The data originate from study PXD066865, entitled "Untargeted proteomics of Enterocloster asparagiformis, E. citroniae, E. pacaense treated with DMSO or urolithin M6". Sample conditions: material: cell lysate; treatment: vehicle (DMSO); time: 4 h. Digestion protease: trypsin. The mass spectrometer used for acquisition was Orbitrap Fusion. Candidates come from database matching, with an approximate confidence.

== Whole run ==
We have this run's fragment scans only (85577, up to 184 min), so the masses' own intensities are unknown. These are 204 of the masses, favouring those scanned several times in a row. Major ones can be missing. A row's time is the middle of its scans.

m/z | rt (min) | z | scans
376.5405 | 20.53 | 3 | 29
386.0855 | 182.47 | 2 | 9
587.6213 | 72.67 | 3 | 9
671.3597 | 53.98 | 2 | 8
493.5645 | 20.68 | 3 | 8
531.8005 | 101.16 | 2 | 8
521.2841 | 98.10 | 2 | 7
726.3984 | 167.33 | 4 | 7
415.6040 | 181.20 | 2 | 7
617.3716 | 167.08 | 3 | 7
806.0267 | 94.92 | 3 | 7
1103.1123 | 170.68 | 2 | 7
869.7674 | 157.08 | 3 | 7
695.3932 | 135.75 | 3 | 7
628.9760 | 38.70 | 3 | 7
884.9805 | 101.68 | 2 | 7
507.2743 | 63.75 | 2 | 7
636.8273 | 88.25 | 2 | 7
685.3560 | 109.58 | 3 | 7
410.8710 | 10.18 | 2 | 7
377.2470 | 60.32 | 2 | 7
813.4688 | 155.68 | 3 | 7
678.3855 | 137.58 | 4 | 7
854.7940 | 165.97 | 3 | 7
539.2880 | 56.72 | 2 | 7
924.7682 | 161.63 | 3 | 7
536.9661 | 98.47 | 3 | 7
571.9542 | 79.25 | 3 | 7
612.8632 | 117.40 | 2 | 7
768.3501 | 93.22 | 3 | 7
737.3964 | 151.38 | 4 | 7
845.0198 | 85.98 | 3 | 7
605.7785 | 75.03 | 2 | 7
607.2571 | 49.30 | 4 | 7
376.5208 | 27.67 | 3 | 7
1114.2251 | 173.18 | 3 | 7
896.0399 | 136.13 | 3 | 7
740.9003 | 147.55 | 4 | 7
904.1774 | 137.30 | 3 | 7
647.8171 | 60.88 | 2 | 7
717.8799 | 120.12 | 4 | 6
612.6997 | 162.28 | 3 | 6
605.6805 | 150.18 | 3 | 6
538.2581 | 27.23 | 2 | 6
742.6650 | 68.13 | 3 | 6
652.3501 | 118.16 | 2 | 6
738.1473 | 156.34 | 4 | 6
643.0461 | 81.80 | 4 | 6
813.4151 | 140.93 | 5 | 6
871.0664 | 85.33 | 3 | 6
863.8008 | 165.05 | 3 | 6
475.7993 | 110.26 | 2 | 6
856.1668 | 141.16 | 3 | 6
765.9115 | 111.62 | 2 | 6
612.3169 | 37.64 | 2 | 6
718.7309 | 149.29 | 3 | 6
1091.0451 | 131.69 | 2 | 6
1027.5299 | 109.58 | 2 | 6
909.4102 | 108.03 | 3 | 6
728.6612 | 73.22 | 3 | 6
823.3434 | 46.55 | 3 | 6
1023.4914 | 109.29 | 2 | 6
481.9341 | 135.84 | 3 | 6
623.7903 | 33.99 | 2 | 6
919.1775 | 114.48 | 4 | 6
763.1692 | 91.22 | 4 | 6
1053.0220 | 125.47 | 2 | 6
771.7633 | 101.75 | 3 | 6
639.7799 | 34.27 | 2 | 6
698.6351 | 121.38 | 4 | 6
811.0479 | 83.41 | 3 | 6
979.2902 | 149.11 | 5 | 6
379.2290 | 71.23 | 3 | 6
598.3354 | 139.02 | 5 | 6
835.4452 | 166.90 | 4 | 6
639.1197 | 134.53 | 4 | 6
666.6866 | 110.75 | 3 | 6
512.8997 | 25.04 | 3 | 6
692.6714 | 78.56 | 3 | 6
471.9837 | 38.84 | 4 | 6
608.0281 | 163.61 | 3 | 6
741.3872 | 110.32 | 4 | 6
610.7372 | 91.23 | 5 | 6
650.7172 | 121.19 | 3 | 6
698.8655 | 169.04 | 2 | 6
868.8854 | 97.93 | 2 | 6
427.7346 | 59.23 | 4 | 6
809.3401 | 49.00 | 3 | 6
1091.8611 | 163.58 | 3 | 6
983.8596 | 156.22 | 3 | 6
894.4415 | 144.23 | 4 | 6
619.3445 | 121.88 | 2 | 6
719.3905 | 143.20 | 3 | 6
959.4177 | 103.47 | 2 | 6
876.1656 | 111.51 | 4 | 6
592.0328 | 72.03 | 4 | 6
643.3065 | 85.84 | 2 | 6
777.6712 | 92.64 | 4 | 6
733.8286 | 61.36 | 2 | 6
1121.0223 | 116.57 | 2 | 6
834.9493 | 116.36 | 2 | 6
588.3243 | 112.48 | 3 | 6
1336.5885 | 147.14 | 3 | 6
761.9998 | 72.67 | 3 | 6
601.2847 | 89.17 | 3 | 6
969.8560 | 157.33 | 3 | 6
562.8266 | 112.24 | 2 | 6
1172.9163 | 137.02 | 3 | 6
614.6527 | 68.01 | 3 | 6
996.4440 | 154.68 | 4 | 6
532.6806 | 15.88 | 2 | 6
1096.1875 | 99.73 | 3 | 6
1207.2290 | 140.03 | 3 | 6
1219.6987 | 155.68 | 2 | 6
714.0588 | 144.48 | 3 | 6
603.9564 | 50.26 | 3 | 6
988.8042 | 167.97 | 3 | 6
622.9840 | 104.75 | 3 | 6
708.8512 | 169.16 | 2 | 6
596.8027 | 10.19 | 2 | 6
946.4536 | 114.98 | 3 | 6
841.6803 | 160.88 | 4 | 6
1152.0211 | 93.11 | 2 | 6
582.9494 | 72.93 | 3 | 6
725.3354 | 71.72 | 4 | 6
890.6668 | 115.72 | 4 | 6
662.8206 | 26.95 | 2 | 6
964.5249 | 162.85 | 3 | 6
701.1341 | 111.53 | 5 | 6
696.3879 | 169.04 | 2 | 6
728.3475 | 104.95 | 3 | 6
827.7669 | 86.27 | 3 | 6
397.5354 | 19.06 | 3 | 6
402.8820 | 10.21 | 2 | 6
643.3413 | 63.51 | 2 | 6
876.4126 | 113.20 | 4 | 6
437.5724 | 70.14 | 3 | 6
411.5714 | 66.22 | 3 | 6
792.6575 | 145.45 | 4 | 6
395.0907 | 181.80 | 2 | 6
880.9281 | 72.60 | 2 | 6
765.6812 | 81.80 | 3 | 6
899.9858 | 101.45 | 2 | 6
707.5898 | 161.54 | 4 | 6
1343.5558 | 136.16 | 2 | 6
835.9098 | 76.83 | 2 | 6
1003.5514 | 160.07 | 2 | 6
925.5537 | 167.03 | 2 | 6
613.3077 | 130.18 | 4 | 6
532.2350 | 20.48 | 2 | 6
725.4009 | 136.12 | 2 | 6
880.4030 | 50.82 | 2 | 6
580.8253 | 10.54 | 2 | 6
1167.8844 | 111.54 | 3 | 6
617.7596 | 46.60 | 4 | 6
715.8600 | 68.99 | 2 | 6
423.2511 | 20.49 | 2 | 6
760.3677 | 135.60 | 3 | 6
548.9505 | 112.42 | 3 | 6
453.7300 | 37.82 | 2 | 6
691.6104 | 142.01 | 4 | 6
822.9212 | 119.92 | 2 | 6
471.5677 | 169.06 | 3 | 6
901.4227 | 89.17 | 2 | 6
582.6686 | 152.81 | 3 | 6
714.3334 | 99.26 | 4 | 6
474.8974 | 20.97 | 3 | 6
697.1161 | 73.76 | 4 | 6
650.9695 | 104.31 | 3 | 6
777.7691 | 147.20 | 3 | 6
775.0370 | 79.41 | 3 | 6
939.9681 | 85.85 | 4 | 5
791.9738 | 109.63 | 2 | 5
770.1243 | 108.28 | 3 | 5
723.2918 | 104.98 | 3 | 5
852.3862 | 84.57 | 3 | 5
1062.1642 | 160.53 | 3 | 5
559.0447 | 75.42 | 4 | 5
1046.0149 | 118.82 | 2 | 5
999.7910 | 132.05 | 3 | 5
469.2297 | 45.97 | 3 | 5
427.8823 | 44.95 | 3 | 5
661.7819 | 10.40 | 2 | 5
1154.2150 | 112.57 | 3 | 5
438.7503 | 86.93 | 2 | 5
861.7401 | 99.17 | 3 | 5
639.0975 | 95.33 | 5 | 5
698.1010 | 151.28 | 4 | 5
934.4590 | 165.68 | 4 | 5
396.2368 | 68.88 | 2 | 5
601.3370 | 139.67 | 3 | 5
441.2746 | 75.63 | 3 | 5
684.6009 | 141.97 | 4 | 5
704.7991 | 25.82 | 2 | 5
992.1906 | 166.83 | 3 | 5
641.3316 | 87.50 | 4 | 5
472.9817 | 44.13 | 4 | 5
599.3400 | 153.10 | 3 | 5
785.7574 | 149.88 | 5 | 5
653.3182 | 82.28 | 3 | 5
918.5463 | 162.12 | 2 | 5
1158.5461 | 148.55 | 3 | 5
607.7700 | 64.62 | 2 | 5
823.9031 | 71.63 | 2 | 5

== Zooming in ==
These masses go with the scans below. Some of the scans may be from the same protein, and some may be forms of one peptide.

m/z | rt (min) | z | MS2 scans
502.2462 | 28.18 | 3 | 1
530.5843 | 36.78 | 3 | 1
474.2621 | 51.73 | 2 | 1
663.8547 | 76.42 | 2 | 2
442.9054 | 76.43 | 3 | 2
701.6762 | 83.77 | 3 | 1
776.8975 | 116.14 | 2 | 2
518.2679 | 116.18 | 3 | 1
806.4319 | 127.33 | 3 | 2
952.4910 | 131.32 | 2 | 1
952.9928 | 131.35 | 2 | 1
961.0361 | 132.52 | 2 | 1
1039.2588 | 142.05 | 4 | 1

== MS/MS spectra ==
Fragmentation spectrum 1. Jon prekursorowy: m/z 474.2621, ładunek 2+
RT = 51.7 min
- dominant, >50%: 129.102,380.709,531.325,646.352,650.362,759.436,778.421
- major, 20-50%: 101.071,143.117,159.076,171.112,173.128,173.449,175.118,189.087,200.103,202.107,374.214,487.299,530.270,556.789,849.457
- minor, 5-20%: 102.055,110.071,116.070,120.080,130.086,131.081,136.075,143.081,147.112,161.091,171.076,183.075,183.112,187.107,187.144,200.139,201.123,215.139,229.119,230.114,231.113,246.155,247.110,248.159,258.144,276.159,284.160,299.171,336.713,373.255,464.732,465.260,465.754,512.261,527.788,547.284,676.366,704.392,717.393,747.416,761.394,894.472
Explained peaks: 175.118: y1, 373.255: y3, 531.325: y5, 646.352: y6, 759.436: y7, 189.087: b2, 171.076: b2-H2O, 284.160: b3-H2O, 161.091: a2, 465.260: parent-H2O 2+, 258.144: internal-GTV
Candidates, best first: {"STIDGTVVR": "85%"}
From: HlyD family efflux transporter periplasmic adaptor subunit (ABID13_000518, A0A3E2VJ37, Enterocloster citroniae)
Looks chimeric with: VAQYLQAR [z=2] - 171.112: b2, 246.155: y2, 299.171: b3, 374.214: y3, 487.299: y4, 650.362: y5, 778.421: y6, 849.457: y7

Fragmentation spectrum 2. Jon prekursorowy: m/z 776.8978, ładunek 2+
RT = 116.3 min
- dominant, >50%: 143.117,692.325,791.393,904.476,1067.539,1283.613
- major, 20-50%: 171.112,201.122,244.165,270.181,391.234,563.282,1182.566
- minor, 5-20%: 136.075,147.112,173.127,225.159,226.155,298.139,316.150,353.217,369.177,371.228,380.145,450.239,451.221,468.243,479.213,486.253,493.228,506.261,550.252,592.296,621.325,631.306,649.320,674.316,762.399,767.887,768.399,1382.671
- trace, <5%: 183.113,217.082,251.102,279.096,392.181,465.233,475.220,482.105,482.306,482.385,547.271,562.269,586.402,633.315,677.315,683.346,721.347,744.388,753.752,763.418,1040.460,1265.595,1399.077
Explained peaks: 147.112: y1, 244.165: y2, 391.234: y3, 506.261: y4, 563.282: y5, 692.325: y6, 791.393: y7, 904.476: y8, 1067.539: y9, 1182.566: y10, 1283.613: y11, 1382.671: y12, 171.112: b2, 270.181: b3, 371.228: b4, 486.253: b5, 649.320: b6, 762.399: b7, 226.155: y2-H2O, 674.316: y6-H2O, 1265.595: y11-H2O, 353.217: b4-H2O, 468.243: b5-H2O, 631.306: b6-H2O, 744.388: b7-H2O, 143.117: a2, 621.325: a6, 767.887: parent-H2O 2+, 173.127: internal-VT-CO, 183.113: internal-VT-H2O, 201.122: internal-VT, 217.082: internal-TD, 251.102: internal-DY-CO, 279.096: internal-DY, 298.139: internal-VTD-H2O, 316.150: internal-VTD, 380.145: internal-TDY, 392.181: internal-DYI, 479.213: internal-VTDY, 493.228: internal-TDYI, 136.075: immonium Y
Candidates, best first: {"GIVTDYIVEGDFPK": "99%"}
From: Formate acetyltransferase (pflB, A0AA41K558, Enterocloster citroniae)

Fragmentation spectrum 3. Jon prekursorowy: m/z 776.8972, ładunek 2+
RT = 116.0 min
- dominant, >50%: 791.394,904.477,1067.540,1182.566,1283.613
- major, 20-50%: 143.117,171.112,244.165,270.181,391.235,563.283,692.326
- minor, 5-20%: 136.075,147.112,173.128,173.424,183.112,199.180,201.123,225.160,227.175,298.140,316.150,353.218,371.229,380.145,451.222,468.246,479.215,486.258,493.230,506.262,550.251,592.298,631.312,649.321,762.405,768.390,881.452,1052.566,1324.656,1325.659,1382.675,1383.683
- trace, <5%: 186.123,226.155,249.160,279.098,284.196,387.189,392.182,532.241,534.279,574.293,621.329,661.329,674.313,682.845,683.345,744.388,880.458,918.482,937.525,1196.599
The same precursor as scan 2 and at about the same time. Shared peaks include scan 2's y5, y6, y7, y8, y9, y10, y11 and y12.
Explained peaks: 147.112: y1, 244.165: y2, 391.235: y3, 506.262: y4, 563.283: y5, 692.326: y6, 791.394: y7, 904.477: y8, 1067.540: y9, 534.279: y9 2+, 1182.566: y10, 1283.613: y11, 1382.675: y12, 171.112: b2, 270.181: b3, 371.229: b4, 486.258: b5, 649.321: b6, 762.405: b7, 226.155: y2-H2O, 674.313: y6-H2O, 682.845: y12-H2O 2+, 353.218: b4-H2O, 468.246: b5-H2O, 631.312: b6-H2O, 744.388: b7-H2O, 143.117: a2, 621.329: a6, 768.390: parent-NH3 2+, 173.128: internal-VT-CO, 183.112: internal-VT-H2O, 201.123: internal-VT, 279.098: internal-DY, 298.140: internal-VTD-H2O, 316.150: internal-VTD, 380.145: internal-TDY, 392.182: internal-DYI, 479.215: internal-VTDY, 493.230: internal-TDYI, 136.075: immonium Y, 683.345: y12-H2O 2+ 13C, 1383.683: y12 13C
Candidates, best first: {"GIVTDYIVEGDFPK": "99%"}
From: Formate acetyltransferase (pflB, A0AA41K558, Enterocloster citroniae)

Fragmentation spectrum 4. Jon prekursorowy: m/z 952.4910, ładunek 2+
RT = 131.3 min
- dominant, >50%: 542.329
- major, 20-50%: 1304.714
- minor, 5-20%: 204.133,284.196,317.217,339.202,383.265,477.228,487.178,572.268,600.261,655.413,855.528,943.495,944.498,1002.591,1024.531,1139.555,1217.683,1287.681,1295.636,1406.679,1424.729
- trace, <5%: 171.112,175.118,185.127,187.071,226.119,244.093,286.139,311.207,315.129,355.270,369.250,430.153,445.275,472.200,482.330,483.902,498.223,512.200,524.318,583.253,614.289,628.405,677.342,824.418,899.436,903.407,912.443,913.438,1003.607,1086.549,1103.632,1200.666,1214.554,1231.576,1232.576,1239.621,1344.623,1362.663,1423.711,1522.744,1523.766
Explained peaks: 204.133: y2, 317.217: y3, 445.275: y5, 542.329: y6, 655.413: y7, 855.528: y9, 1002.591: y10, 1103.632: y11, 1217.683: y12, 1304.714: y13, 187.071: b2, 315.129: b3, 430.153: b4, 487.178: b5, 600.261: b6, 1362.663: b13, 1200.666: y12-NH3, 1287.681: y13-NH3, 572.268: a6, 171.112: internal-GI, 226.119: internal-PGA, 244.093: internal-QD, 286.139: internal-DGI, 339.202: internal-IPGA
Candidates, best first: {"DAQDGISNTFSIIPGALGK": "99%"}
From: Formate acetyltransferase (pflB, A0AA41K558, Enterocloster citroniae)
Looks chimeric with: LAVVVQGVDSLFTVDTNK [z=2] - 185.127: b2, 284.196: b3, 383.265: b4, 477.228: y4, 482.330: b5, 677.342: y6, 824.418: y7, 1024.531: y9, 1139.555: y10, 1295.636: y12

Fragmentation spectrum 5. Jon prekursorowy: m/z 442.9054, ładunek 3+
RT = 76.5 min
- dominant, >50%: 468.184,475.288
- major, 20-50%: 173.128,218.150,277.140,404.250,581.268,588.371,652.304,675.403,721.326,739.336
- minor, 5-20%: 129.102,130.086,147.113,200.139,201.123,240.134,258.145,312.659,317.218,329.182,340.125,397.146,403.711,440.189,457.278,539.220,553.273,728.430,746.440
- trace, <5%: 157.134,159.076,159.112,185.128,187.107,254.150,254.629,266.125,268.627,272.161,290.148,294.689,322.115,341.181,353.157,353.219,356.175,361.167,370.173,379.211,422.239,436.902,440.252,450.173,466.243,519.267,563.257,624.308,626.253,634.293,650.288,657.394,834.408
Explained peaks: 147.113: y1, 218.150: y2, 317.218: y3, 159.112: y3 2+, 404.250: y4, 475.288: y5, 588.371: y6, 294.689: y6 2+, 675.403: y7, 746.440: y8, 340.125: b3, 397.146: b4, 468.184: b5, 581.268: b6, 652.304: b7, 739.336: b8, 370.173: b8 2+, 129.102: y1-H2O, 130.086: y1-NH3, 200.139: y2-H2O, 201.123: y2-NH3, 457.278: y5-H2O, 657.394: y7-H2O, 728.430: y8-H2O, 322.115: b3-H2O, 450.173: b5-H2O, 563.257: b6-H2O, 634.293: b7-H2O, 721.326: b8-H2O, 361.167: b8-H2O 2+, 834.408: b9-H2O, 440.189: a5, 553.273: a6, 624.308: a7, 436.902: parent-H2O 3+, 157.134: internal-AI-CO, 159.076: internal-AS, 185.128: internal-AI, 187.107: internal-SV, 240.134: internal-ASV-H2O, 254.150: internal-IAS-H2O, 258.145: internal-ASV, 266.125: internal-HGA, 272.161: internal-IAS, 329.182: internal-ASVA, 353.157: internal-SHGA, 379.211: internal-HGAI
Candidates, best first: {"DSHGAIASLASVAK": "99%"}
From: Formate acetyltransferase (pflB, A0AA41K558, Enterocloster citroniae)

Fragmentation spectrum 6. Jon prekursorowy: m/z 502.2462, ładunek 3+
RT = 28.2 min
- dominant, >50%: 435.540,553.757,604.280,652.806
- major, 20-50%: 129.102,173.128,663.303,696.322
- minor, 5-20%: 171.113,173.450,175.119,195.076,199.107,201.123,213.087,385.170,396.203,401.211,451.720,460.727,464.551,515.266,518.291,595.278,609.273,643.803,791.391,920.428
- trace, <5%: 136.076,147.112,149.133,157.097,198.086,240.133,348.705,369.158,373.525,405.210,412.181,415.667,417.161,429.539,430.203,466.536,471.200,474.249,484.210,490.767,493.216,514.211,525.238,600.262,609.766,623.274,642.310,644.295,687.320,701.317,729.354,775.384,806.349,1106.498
Explained peaks: 175.119: y1, 405.210: y3, 663.303: y7, 791.391: y8, 396.203: y8 2+, 460.727: y9 2+, 525.238: y10 2+, 1106.498: y11, 553.757: y11 2+, 604.280: y12 2+, 652.806: y13 2+, 435.540: y13 3+, 696.322: y14 2+, 464.551: y14 3+, 201.123: b2, 451.720: y9-H2O 2+, 595.278: y12-H2O 2+, 643.803: y13-H2O 2+, 644.295: y13-NH3 2+, 687.320: y14-H2O 2+, 173.128: a2, 171.113: internal-PT-CO, 199.107: internal-PT, 385.170: internal-PTGE, 417.161: internal-TGEE, 514.211: internal-PTGEE, 642.310: internal-PTGEEK
Candidates, best first: {"ISPTGEEKGGGSTER": "99%"}
From: HlyD family efflux transporter periplasmic adaptor subunit (ABID13_000518, A0A3E2VJ37, Enterocloster citroniae)

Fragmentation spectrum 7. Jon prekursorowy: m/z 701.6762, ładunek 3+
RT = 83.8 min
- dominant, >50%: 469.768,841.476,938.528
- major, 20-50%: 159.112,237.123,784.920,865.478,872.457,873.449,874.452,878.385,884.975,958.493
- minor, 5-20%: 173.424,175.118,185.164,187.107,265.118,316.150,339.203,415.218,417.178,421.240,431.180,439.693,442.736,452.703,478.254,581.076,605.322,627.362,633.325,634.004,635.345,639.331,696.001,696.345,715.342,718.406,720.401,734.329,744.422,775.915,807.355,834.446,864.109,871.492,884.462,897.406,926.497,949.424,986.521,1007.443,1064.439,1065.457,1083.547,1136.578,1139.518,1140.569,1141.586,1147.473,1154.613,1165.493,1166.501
Explained peaks: 175.118: y1, 744.422: y6, 841.476: y7, 421.240: y7 2+, 938.528: y8, 469.768: y8 2+, 1154.613: y10, 807.355: b7, 878.385: b8, 439.693: b8 2+, 949.424: b9, 1064.439: b10, 1165.493: b11, 1136.578: y10-H2O, 431.180: b8-NH3 2+, 1147.473: b11-H2O, 696.001: parent-NH3 3+, 1166.501: b11 13C
Candidates, best first: {"YAHYGTNAADTPPVEEIVR": "90%"}
From: Antioxidant, AhpC/TSA family (CLOSTASPAR_00134, C0CT38, [Clostridium] asparagiforme)

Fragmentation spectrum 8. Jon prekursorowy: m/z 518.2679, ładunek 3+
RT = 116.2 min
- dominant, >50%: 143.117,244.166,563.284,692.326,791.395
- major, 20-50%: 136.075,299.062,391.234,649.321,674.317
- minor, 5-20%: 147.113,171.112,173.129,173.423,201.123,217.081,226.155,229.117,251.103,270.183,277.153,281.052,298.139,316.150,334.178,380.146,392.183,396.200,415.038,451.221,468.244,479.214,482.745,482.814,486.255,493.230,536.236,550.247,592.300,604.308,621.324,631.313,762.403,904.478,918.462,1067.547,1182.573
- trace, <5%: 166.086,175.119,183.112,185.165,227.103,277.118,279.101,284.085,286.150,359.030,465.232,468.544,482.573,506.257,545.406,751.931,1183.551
The same neutral mass as scan 2, at another charge and at about the same time. Recurring here: scan 2's y3, y4, y5, y6, y7, y8, y9 and y10.
Explained peaks: 147.113: y1, 244.166: y2, 391.234: y3, 506.257: y4, 563.284: y5, 692.326: y6, 791.395: y7, 396.200: y7 2+, 904.478: y8, 1067.547: y9, 1182.573: y10, 171.112: b2, 270.183: b3, 486.255: b5, 649.321: b6, 762.403: b7, 226.155: y2-H2O, 674.317: y6-H2O, 468.244: b5-H2O, 631.313: b6-H2O, 143.117: a2, 621.324: a6, 173.129: internal-VT-CO, 183.112: internal-VT-H2O, 201.123: internal-VT, 217.081: internal-TD, 229.117: internal-VE, 277.153: internal-YI, 298.139: internal-VTD-H2O, 316.150: internal-VTD, 380.146: internal-TDY, 392.183: internal-DYI, 479.214: internal-VTDY, 493.230: internal-TDYI, 136.075: immonium Y
Candidates, best first: {"GIVTDYIVEGDFPK": "99%"}
From: Formate acetyltransferase (pflB, A0AA41K558, Enterocloster citroniae)

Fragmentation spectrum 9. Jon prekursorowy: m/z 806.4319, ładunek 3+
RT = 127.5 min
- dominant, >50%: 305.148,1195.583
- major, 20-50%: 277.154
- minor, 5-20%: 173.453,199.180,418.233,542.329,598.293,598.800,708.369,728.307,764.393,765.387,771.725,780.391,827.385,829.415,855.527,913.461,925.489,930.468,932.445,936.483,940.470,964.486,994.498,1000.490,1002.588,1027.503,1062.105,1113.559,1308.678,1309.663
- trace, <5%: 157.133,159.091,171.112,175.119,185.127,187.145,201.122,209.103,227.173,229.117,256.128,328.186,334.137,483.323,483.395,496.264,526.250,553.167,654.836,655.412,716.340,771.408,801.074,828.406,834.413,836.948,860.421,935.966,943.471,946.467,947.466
Against scan 4, this peptide measures about 513.31 Da heavier. The peaks in common include scan 4's y6, y7, y9 and y10. Moved by the same mass: scan 4's b4 to 943.471 (b8 here), b5 to 1000.490 (b9 here), b6 to 1113.559 (b10 here).
Explained peaks: 542.329: y6, 655.412: y7, 855.527: y9, 1002.588: y10, 943.471: b8, 1000.490: b9, 1113.559: b10
Candidates, best first: {"LPFRDAQDGISNTFSIIPGALGK": "90%"}
From: Formate acetyltransferase (pflB, A0AA41K558, Enterocloster citroniae)

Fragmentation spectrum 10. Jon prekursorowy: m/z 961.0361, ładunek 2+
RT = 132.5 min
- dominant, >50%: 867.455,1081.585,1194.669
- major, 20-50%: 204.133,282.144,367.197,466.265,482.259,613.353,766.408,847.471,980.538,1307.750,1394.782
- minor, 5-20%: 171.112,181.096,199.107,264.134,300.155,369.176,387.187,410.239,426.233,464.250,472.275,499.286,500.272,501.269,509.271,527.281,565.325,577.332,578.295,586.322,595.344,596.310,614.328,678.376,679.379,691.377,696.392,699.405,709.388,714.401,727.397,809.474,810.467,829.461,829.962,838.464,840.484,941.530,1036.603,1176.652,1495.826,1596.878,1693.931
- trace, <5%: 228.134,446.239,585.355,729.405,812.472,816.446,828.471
Explained peaks: 204.133: y2, 367.197: y3, 466.265: y4, 679.379: y6, 766.408: y7, 867.455: y8, 980.538: y9, 1081.585: y10, 1194.669: y11, 1307.750: y12, 1394.782: y13, 1495.826: y14, 1596.878: y15, 1693.931: y16, 847.471: y16 2+, 228.134: b3, 426.233: b5, 527.281: b6, 727.397: b8, 840.484: b9, 941.530: b10, 482.259: y9-NH3 2+, 1176.652: y11-H2O, 838.464: y16-H2O 2+, 509.271: b6-H2O, 709.388: b8-H2O, 1036.603: b11-H2O, 499.286: a6, 699.405: a8, 171.112: internal-GI, 181.096: internal-PT-H2O, 199.107: internal-PT, 282.144: internal-PTT-H2O, 300.155: internal-PTT, 387.187: internal-PTTS, 500.272: internal-PTTSI, 613.353: internal-PTTSIL
Candidates, best first: {"GGIPTTSILTITSNVVYGK": "99%"}
From: Formate acetyltransferase (pflB, A0AA41K558, Enterocloster citroniae)

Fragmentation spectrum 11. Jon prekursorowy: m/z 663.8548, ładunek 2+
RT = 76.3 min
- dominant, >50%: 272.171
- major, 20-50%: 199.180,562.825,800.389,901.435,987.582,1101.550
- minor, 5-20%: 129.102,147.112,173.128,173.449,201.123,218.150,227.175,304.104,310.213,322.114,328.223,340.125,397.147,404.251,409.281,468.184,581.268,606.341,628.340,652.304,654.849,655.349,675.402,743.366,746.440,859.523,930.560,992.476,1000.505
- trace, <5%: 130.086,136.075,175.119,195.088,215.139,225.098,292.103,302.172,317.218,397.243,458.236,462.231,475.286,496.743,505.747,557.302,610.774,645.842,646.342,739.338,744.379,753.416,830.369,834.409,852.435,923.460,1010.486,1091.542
The same neutral mass as scan 5, at another charge and at about the same time. Recurring here: scan 5's b8, y1, y2, y3, y4, y5, y7 and y8.
Explained peaks: 147.112: y1, 218.150: y2, 317.218: y3, 404.251: y4, 475.286: y5, 675.402: y7, 746.440: y8, 859.523: y9, 930.560: y10, 987.582: y11, 562.825: y12 2+, 606.341: y13 2+, 340.125: b3, 397.147: b4, 468.184: b5, 581.268: b6, 652.304: b7, 739.338: b8, 923.460: b10, 462.231: b10 2+, 1010.486: b11, 505.747: b11 2+, 129.102: y1-H2O, 130.086: y1-NH3, 201.123: y2-NH3, 322.114: b3-H2O, 834.409: b9-H2O, 992.476: b11-H2O, 496.743: b11-H2O 2+, 1091.542: b12-H2O, 654.849: parent-H2O 2+, 195.088: internal-HG, 225.098: internal-SH, 655.349: parent-H2O 2+ 13C
Candidates, best first: {"DSHGAIASLASVAK": "99%"}
From: Formate acetyltransferase (pflB, A0AA41K558, Enterocloster citroniae)
Looks chimeric with: IITVTGDAVADPR [z=2] - 175.119: y1, 227.175: b2, 272.171: y2, 328.223: b3, 458.236: y4, 557.302: y5, 628.340: y6, 743.366: y7, 800.389: y8, 901.435: y9, 1000.505: y10, 1101.550: y11

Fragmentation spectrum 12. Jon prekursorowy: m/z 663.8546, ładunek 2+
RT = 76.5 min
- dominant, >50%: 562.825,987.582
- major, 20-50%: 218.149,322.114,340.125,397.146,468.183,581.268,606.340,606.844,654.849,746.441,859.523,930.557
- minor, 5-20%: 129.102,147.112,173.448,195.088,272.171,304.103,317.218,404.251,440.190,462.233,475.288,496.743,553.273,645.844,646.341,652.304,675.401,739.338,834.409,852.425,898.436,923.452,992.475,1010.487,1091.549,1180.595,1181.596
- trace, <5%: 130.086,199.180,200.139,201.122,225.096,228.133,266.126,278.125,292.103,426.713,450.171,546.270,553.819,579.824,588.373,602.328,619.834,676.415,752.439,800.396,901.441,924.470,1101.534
The same neutral mass as scan 5, at another charge and at about the same time. The peaks in common include that scan's y1, y2, y3, y4, y5, y6, y7 and y8.
Explained peaks: 147.112: y1, 218.149: y2, 317.218: y3, 404.251: y4, 475.288: y5, 588.373: y6, 675.401: y7, 746.441: y8, 859.523: y9, 930.557: y10, 987.582: y11, 562.825: y12 2+, 606.340: y13 2+, 340.125: b3, 397.146: b4, 468.183: b5, 581.268: b6, 652.304: b7, 739.338: b8, 852.425: b9, 426.713: b9 2+, 923.452: b10, 462.233: b10 2+, 1010.487: b11, 1180.595: b13, 129.102: y1-H2O, 130.086: y1-NH3, 200.139: y2-H2O, 201.122: y2-NH3, 553.819: y12-H2O 2+, 322.114: b3-H2O, 450.171: b5-H2O, 834.409: b9-H2O, 992.475: b11-H2O, 496.743: b11-H2O 2+, 1091.549: b12-H2O, 440.190: a5, 553.273: a6, 654.849: parent-H2O 2+, 195.088: internal-HG, 225.096: internal-SH, 266.126: internal-HGA, 606.844: y13 2+ 13C, 1181.596: b13 13C
Candidates, best first: {"DSHGAIASLASVAK": "99%"}
From: Formate acetyltransferase (pflB, A0AA41K558, Enterocloster citroniae)

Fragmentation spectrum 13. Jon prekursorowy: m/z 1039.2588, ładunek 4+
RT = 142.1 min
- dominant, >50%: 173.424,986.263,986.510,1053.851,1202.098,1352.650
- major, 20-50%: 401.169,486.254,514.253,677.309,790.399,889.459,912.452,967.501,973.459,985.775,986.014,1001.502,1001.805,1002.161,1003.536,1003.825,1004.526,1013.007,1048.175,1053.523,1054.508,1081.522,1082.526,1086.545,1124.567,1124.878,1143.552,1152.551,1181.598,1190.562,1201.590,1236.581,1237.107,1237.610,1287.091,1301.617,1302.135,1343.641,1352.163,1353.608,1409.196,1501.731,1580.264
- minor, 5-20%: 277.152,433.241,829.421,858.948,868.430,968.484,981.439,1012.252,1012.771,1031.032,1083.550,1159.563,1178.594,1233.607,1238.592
Explained peaks: no ion series assigned
Candidates, best first: unknown

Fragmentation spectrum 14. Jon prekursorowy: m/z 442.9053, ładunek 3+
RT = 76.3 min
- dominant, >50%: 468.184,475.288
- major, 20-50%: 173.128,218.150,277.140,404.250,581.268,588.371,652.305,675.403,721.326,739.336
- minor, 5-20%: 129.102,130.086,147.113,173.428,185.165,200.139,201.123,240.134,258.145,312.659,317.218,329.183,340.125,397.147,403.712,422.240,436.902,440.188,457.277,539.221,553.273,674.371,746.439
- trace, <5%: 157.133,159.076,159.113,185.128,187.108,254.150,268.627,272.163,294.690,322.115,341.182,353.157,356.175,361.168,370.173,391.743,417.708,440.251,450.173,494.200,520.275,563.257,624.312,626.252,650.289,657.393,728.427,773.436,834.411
Same precursor as scan 5 and at about the same time. Recurring here: that scan's y3, y3 2+, y4, y5, y6, y6 2+, y7 and y8.
Explained peaks: 147.113: y1, 218.150: y2, 317.218: y3, 159.113: y3 2+, 404.250: y4, 475.288: y5, 588.371: y6, 294.690: y6 2+, 675.403: y7, 746.439: y8, 340.125: b3, 397.147: b4, 468.184: b5, 581.268: b6, 652.305: b7, 739.336: b8, 370.173: b8 2+, 129.102: y1-H2O, 130.086: y1-NH3, 200.139: y2-H2O, 201.123: y2-NH3, 457.277: y5-H2O, 657.393: y7-H2O, 728.427: y8-H2O, 322.115: b3-H2O, 450.173: b5-H2O, 563.257: b6-H2O, 721.326: b8-H2O, 361.168: b8-H2O 2+, 834.411: b9-H2O, 417.708: b9-H2O 2+, 440.188: a5, 553.273: a6, 624.312: a7, 436.902: parent-H2O 3+, 157.133: internal-AI-CO, 159.076: internal-AS, 185.128: internal-AI, 187.108: internal-SV, 240.134: internal-ASV-H2O, 254.150: internal-IAS-H2O, 258.145: internal-ASV, 272.163: internal-IAS, 329.183: internal-ASVA, 353.157: internal-SHGA
Candidates, best first: {"DSHGAIASLASVAK": "99%"}
From: Formate acetyltransferase (pflB, A0AA41K558, Enterocloster citroniae)

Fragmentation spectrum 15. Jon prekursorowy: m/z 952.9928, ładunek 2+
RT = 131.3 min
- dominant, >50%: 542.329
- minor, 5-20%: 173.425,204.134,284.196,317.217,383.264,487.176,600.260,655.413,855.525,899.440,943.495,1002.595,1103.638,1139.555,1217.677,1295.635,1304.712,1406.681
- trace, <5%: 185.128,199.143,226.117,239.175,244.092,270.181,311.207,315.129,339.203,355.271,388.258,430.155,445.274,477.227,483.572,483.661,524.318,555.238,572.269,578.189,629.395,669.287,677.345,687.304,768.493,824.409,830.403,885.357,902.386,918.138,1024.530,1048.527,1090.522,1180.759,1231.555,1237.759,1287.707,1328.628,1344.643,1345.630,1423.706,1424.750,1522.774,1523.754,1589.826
Explained peaks: 204.134: y2, 317.217: y3, 388.258: y4, 445.274: y5, 542.329: y6, 655.413: y7, 768.493: y8, 855.525: y9, 1002.595: y10, 1103.638: y11, 1217.677: y12, 1304.712: y13, 1589.826: y16, 315.129: b3, 430.155: b4, 487.176: b5, 600.260: b6, 902.386: b9, 1287.707: y13-NH3, 669.287: b7-H2O, 885.357: b9-NH3, 1231.555: b12-H2O, 1344.643: b13-H2O, 1345.630: b13-NH3, 572.269: a6, 943.495: parent-H2O 2+, 185.128: internal-AL, 226.117: internal-PGA, 244.092: internal-QD, 339.203: internal-IPGA
Candidates, best first: {"DAQDGISNTFSIIPGALGK picked at isotope +1": "99%"}
From: Formate acetyltransferase (pflB, A0AA41K558, Enterocloster citroniae)

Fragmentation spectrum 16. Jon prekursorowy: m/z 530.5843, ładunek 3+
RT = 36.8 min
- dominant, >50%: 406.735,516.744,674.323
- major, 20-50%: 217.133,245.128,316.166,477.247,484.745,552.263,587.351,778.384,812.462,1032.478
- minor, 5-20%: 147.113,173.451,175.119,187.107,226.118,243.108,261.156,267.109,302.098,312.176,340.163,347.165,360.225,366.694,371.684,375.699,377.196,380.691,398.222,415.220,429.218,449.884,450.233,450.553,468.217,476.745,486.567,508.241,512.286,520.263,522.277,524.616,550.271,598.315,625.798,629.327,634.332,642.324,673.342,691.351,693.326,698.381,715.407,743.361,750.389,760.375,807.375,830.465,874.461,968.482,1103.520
Explained peaks: 175.119: y1, 312.176: y2, 693.326: y5, 347.165: y5 2+, 807.375: y6, 468.217: y8 2+, 1032.478: y9, 516.744: y9 2+, 1103.520: y10, 552.263: y10 2+, 625.798: y11 2+, 674.323: y12 2+, 449.884: y12 3+, 243.108: b3, 340.163: b4, 629.327: y5-CH4SO, 968.482: y9-CH4SO, 484.745: y9-CH4SO 2+, 520.263: y10-CH4SO 2+, 642.324: y12-CH4SO 2+, 226.118: internal-APG, 316.166: internal-PFA
Candidates, best first: {"GGQPFAPGANPM(+15.99)HHR": "99%"}
From: Formate acetyltransferase (pflB, A0AA41K558, Enterocloster citroniae)

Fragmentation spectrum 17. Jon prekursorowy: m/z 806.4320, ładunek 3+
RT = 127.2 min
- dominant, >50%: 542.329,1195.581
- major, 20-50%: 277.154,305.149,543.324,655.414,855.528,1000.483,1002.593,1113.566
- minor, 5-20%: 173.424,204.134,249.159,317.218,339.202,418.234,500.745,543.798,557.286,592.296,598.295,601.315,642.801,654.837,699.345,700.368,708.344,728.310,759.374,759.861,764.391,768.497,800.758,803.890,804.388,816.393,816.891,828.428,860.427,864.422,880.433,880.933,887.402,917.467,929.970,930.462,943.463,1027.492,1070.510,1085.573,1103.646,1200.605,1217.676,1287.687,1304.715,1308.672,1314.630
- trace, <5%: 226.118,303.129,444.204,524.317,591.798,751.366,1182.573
Same precursor as scan 9 and at about the same time. Shared peaks include that scan's b8, b9, b10, y6, y7, y9 and y10.
Explained peaks: 204.134: y2, 317.218: y3, 542.329: y6, 655.414: y7, 768.497: y8, 855.528: y9, 1002.593: y10, 1103.646: y11, 1217.676: y12, 1304.715: y13, 700.368: b6, 828.428: b7, 943.463: b8, 1000.483: b9, 500.745: b9 2+, 1113.566: b10, 557.286: b10 2+, 1200.605: b11, 1314.630: b12, 708.344: b13 2+, 543.324: y11-H2O 2+, 1287.687: y13-NH3, 1182.573: b11-H2O, 591.798: b11-H2O 2+, 592.296: b11-NH3 2+, 699.345: b13-H2O 2+, 816.393: b15-H2O 2+, 816.891: b15-NH3 2+, 929.970: b17-NH3 2+, 1085.573: a10, 800.758: parent-NH3 3+, 226.118: internal-PGA, 303.129: internal-SNT, 339.202: internal-IPGA
Candidates, best first: {"LPFRDAQDGISNTFSIIPGALGK": "99%"}
From: Formate acetyltransferase (pflB, A0AA41K558, Enterocloster citroniae)

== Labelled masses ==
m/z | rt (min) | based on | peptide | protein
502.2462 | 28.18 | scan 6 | ISPTGEEKGGGSTER | HlyD family efflux transporter periplasmic adaptor subunit (A0A3E2VJ37)
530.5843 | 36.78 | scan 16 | GGQPFAPGANPM(+15.99)HHR | pflB
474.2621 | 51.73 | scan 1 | STIDGTVVR | HlyD family efflux transporter periplasmic adaptor subunit (A0A3E2VJ37)
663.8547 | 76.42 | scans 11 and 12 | DSHGAIASLASVAK | pflB
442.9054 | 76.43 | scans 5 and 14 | DSHGAIASLASVAK | pflB
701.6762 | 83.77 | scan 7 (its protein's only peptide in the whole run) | YAHYGTNAADTPPVEEIVR | Antioxidant, AhpC/TSA family (C0CT38) (rests on one peptide)
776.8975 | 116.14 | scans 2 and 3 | GIVTDYIVEGDFPK | pflB
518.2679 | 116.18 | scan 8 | GIVTDYIVEGDFPK | pflB
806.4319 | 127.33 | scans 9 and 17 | LPFRDAQDGISNTFSIIPGALGK | pflB
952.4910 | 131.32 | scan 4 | DAQDGISNTFSIIPGALGK | pflB
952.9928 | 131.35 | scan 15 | DAQDGISNTFSIIPGALGK picked at isotope +1 | pflB
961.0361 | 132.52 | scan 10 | GGIPTTSILTITSNVVYGK | pflB
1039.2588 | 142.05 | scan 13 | unassigned | -

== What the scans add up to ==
- Scans 1 and 6: 2 peptides of HlyD family efflux transporter periplasmic adaptor subunit (ABID13_000518, A0A3E2VJ37, Enterocloster citroniae). These scans cover residues 280-288 and 354-368 of its 476 residues.
- Scans 2, 3, 4, 5, 8, 9, 10, 11, 12, 14, 15, 16 and 17: 6 peptides of Formate acetyltransferase (pflB, A0AA41K558, Enterocloster citroniae). These scans cover residues 540-553, 584-602 and 613-664 of its 702 residues.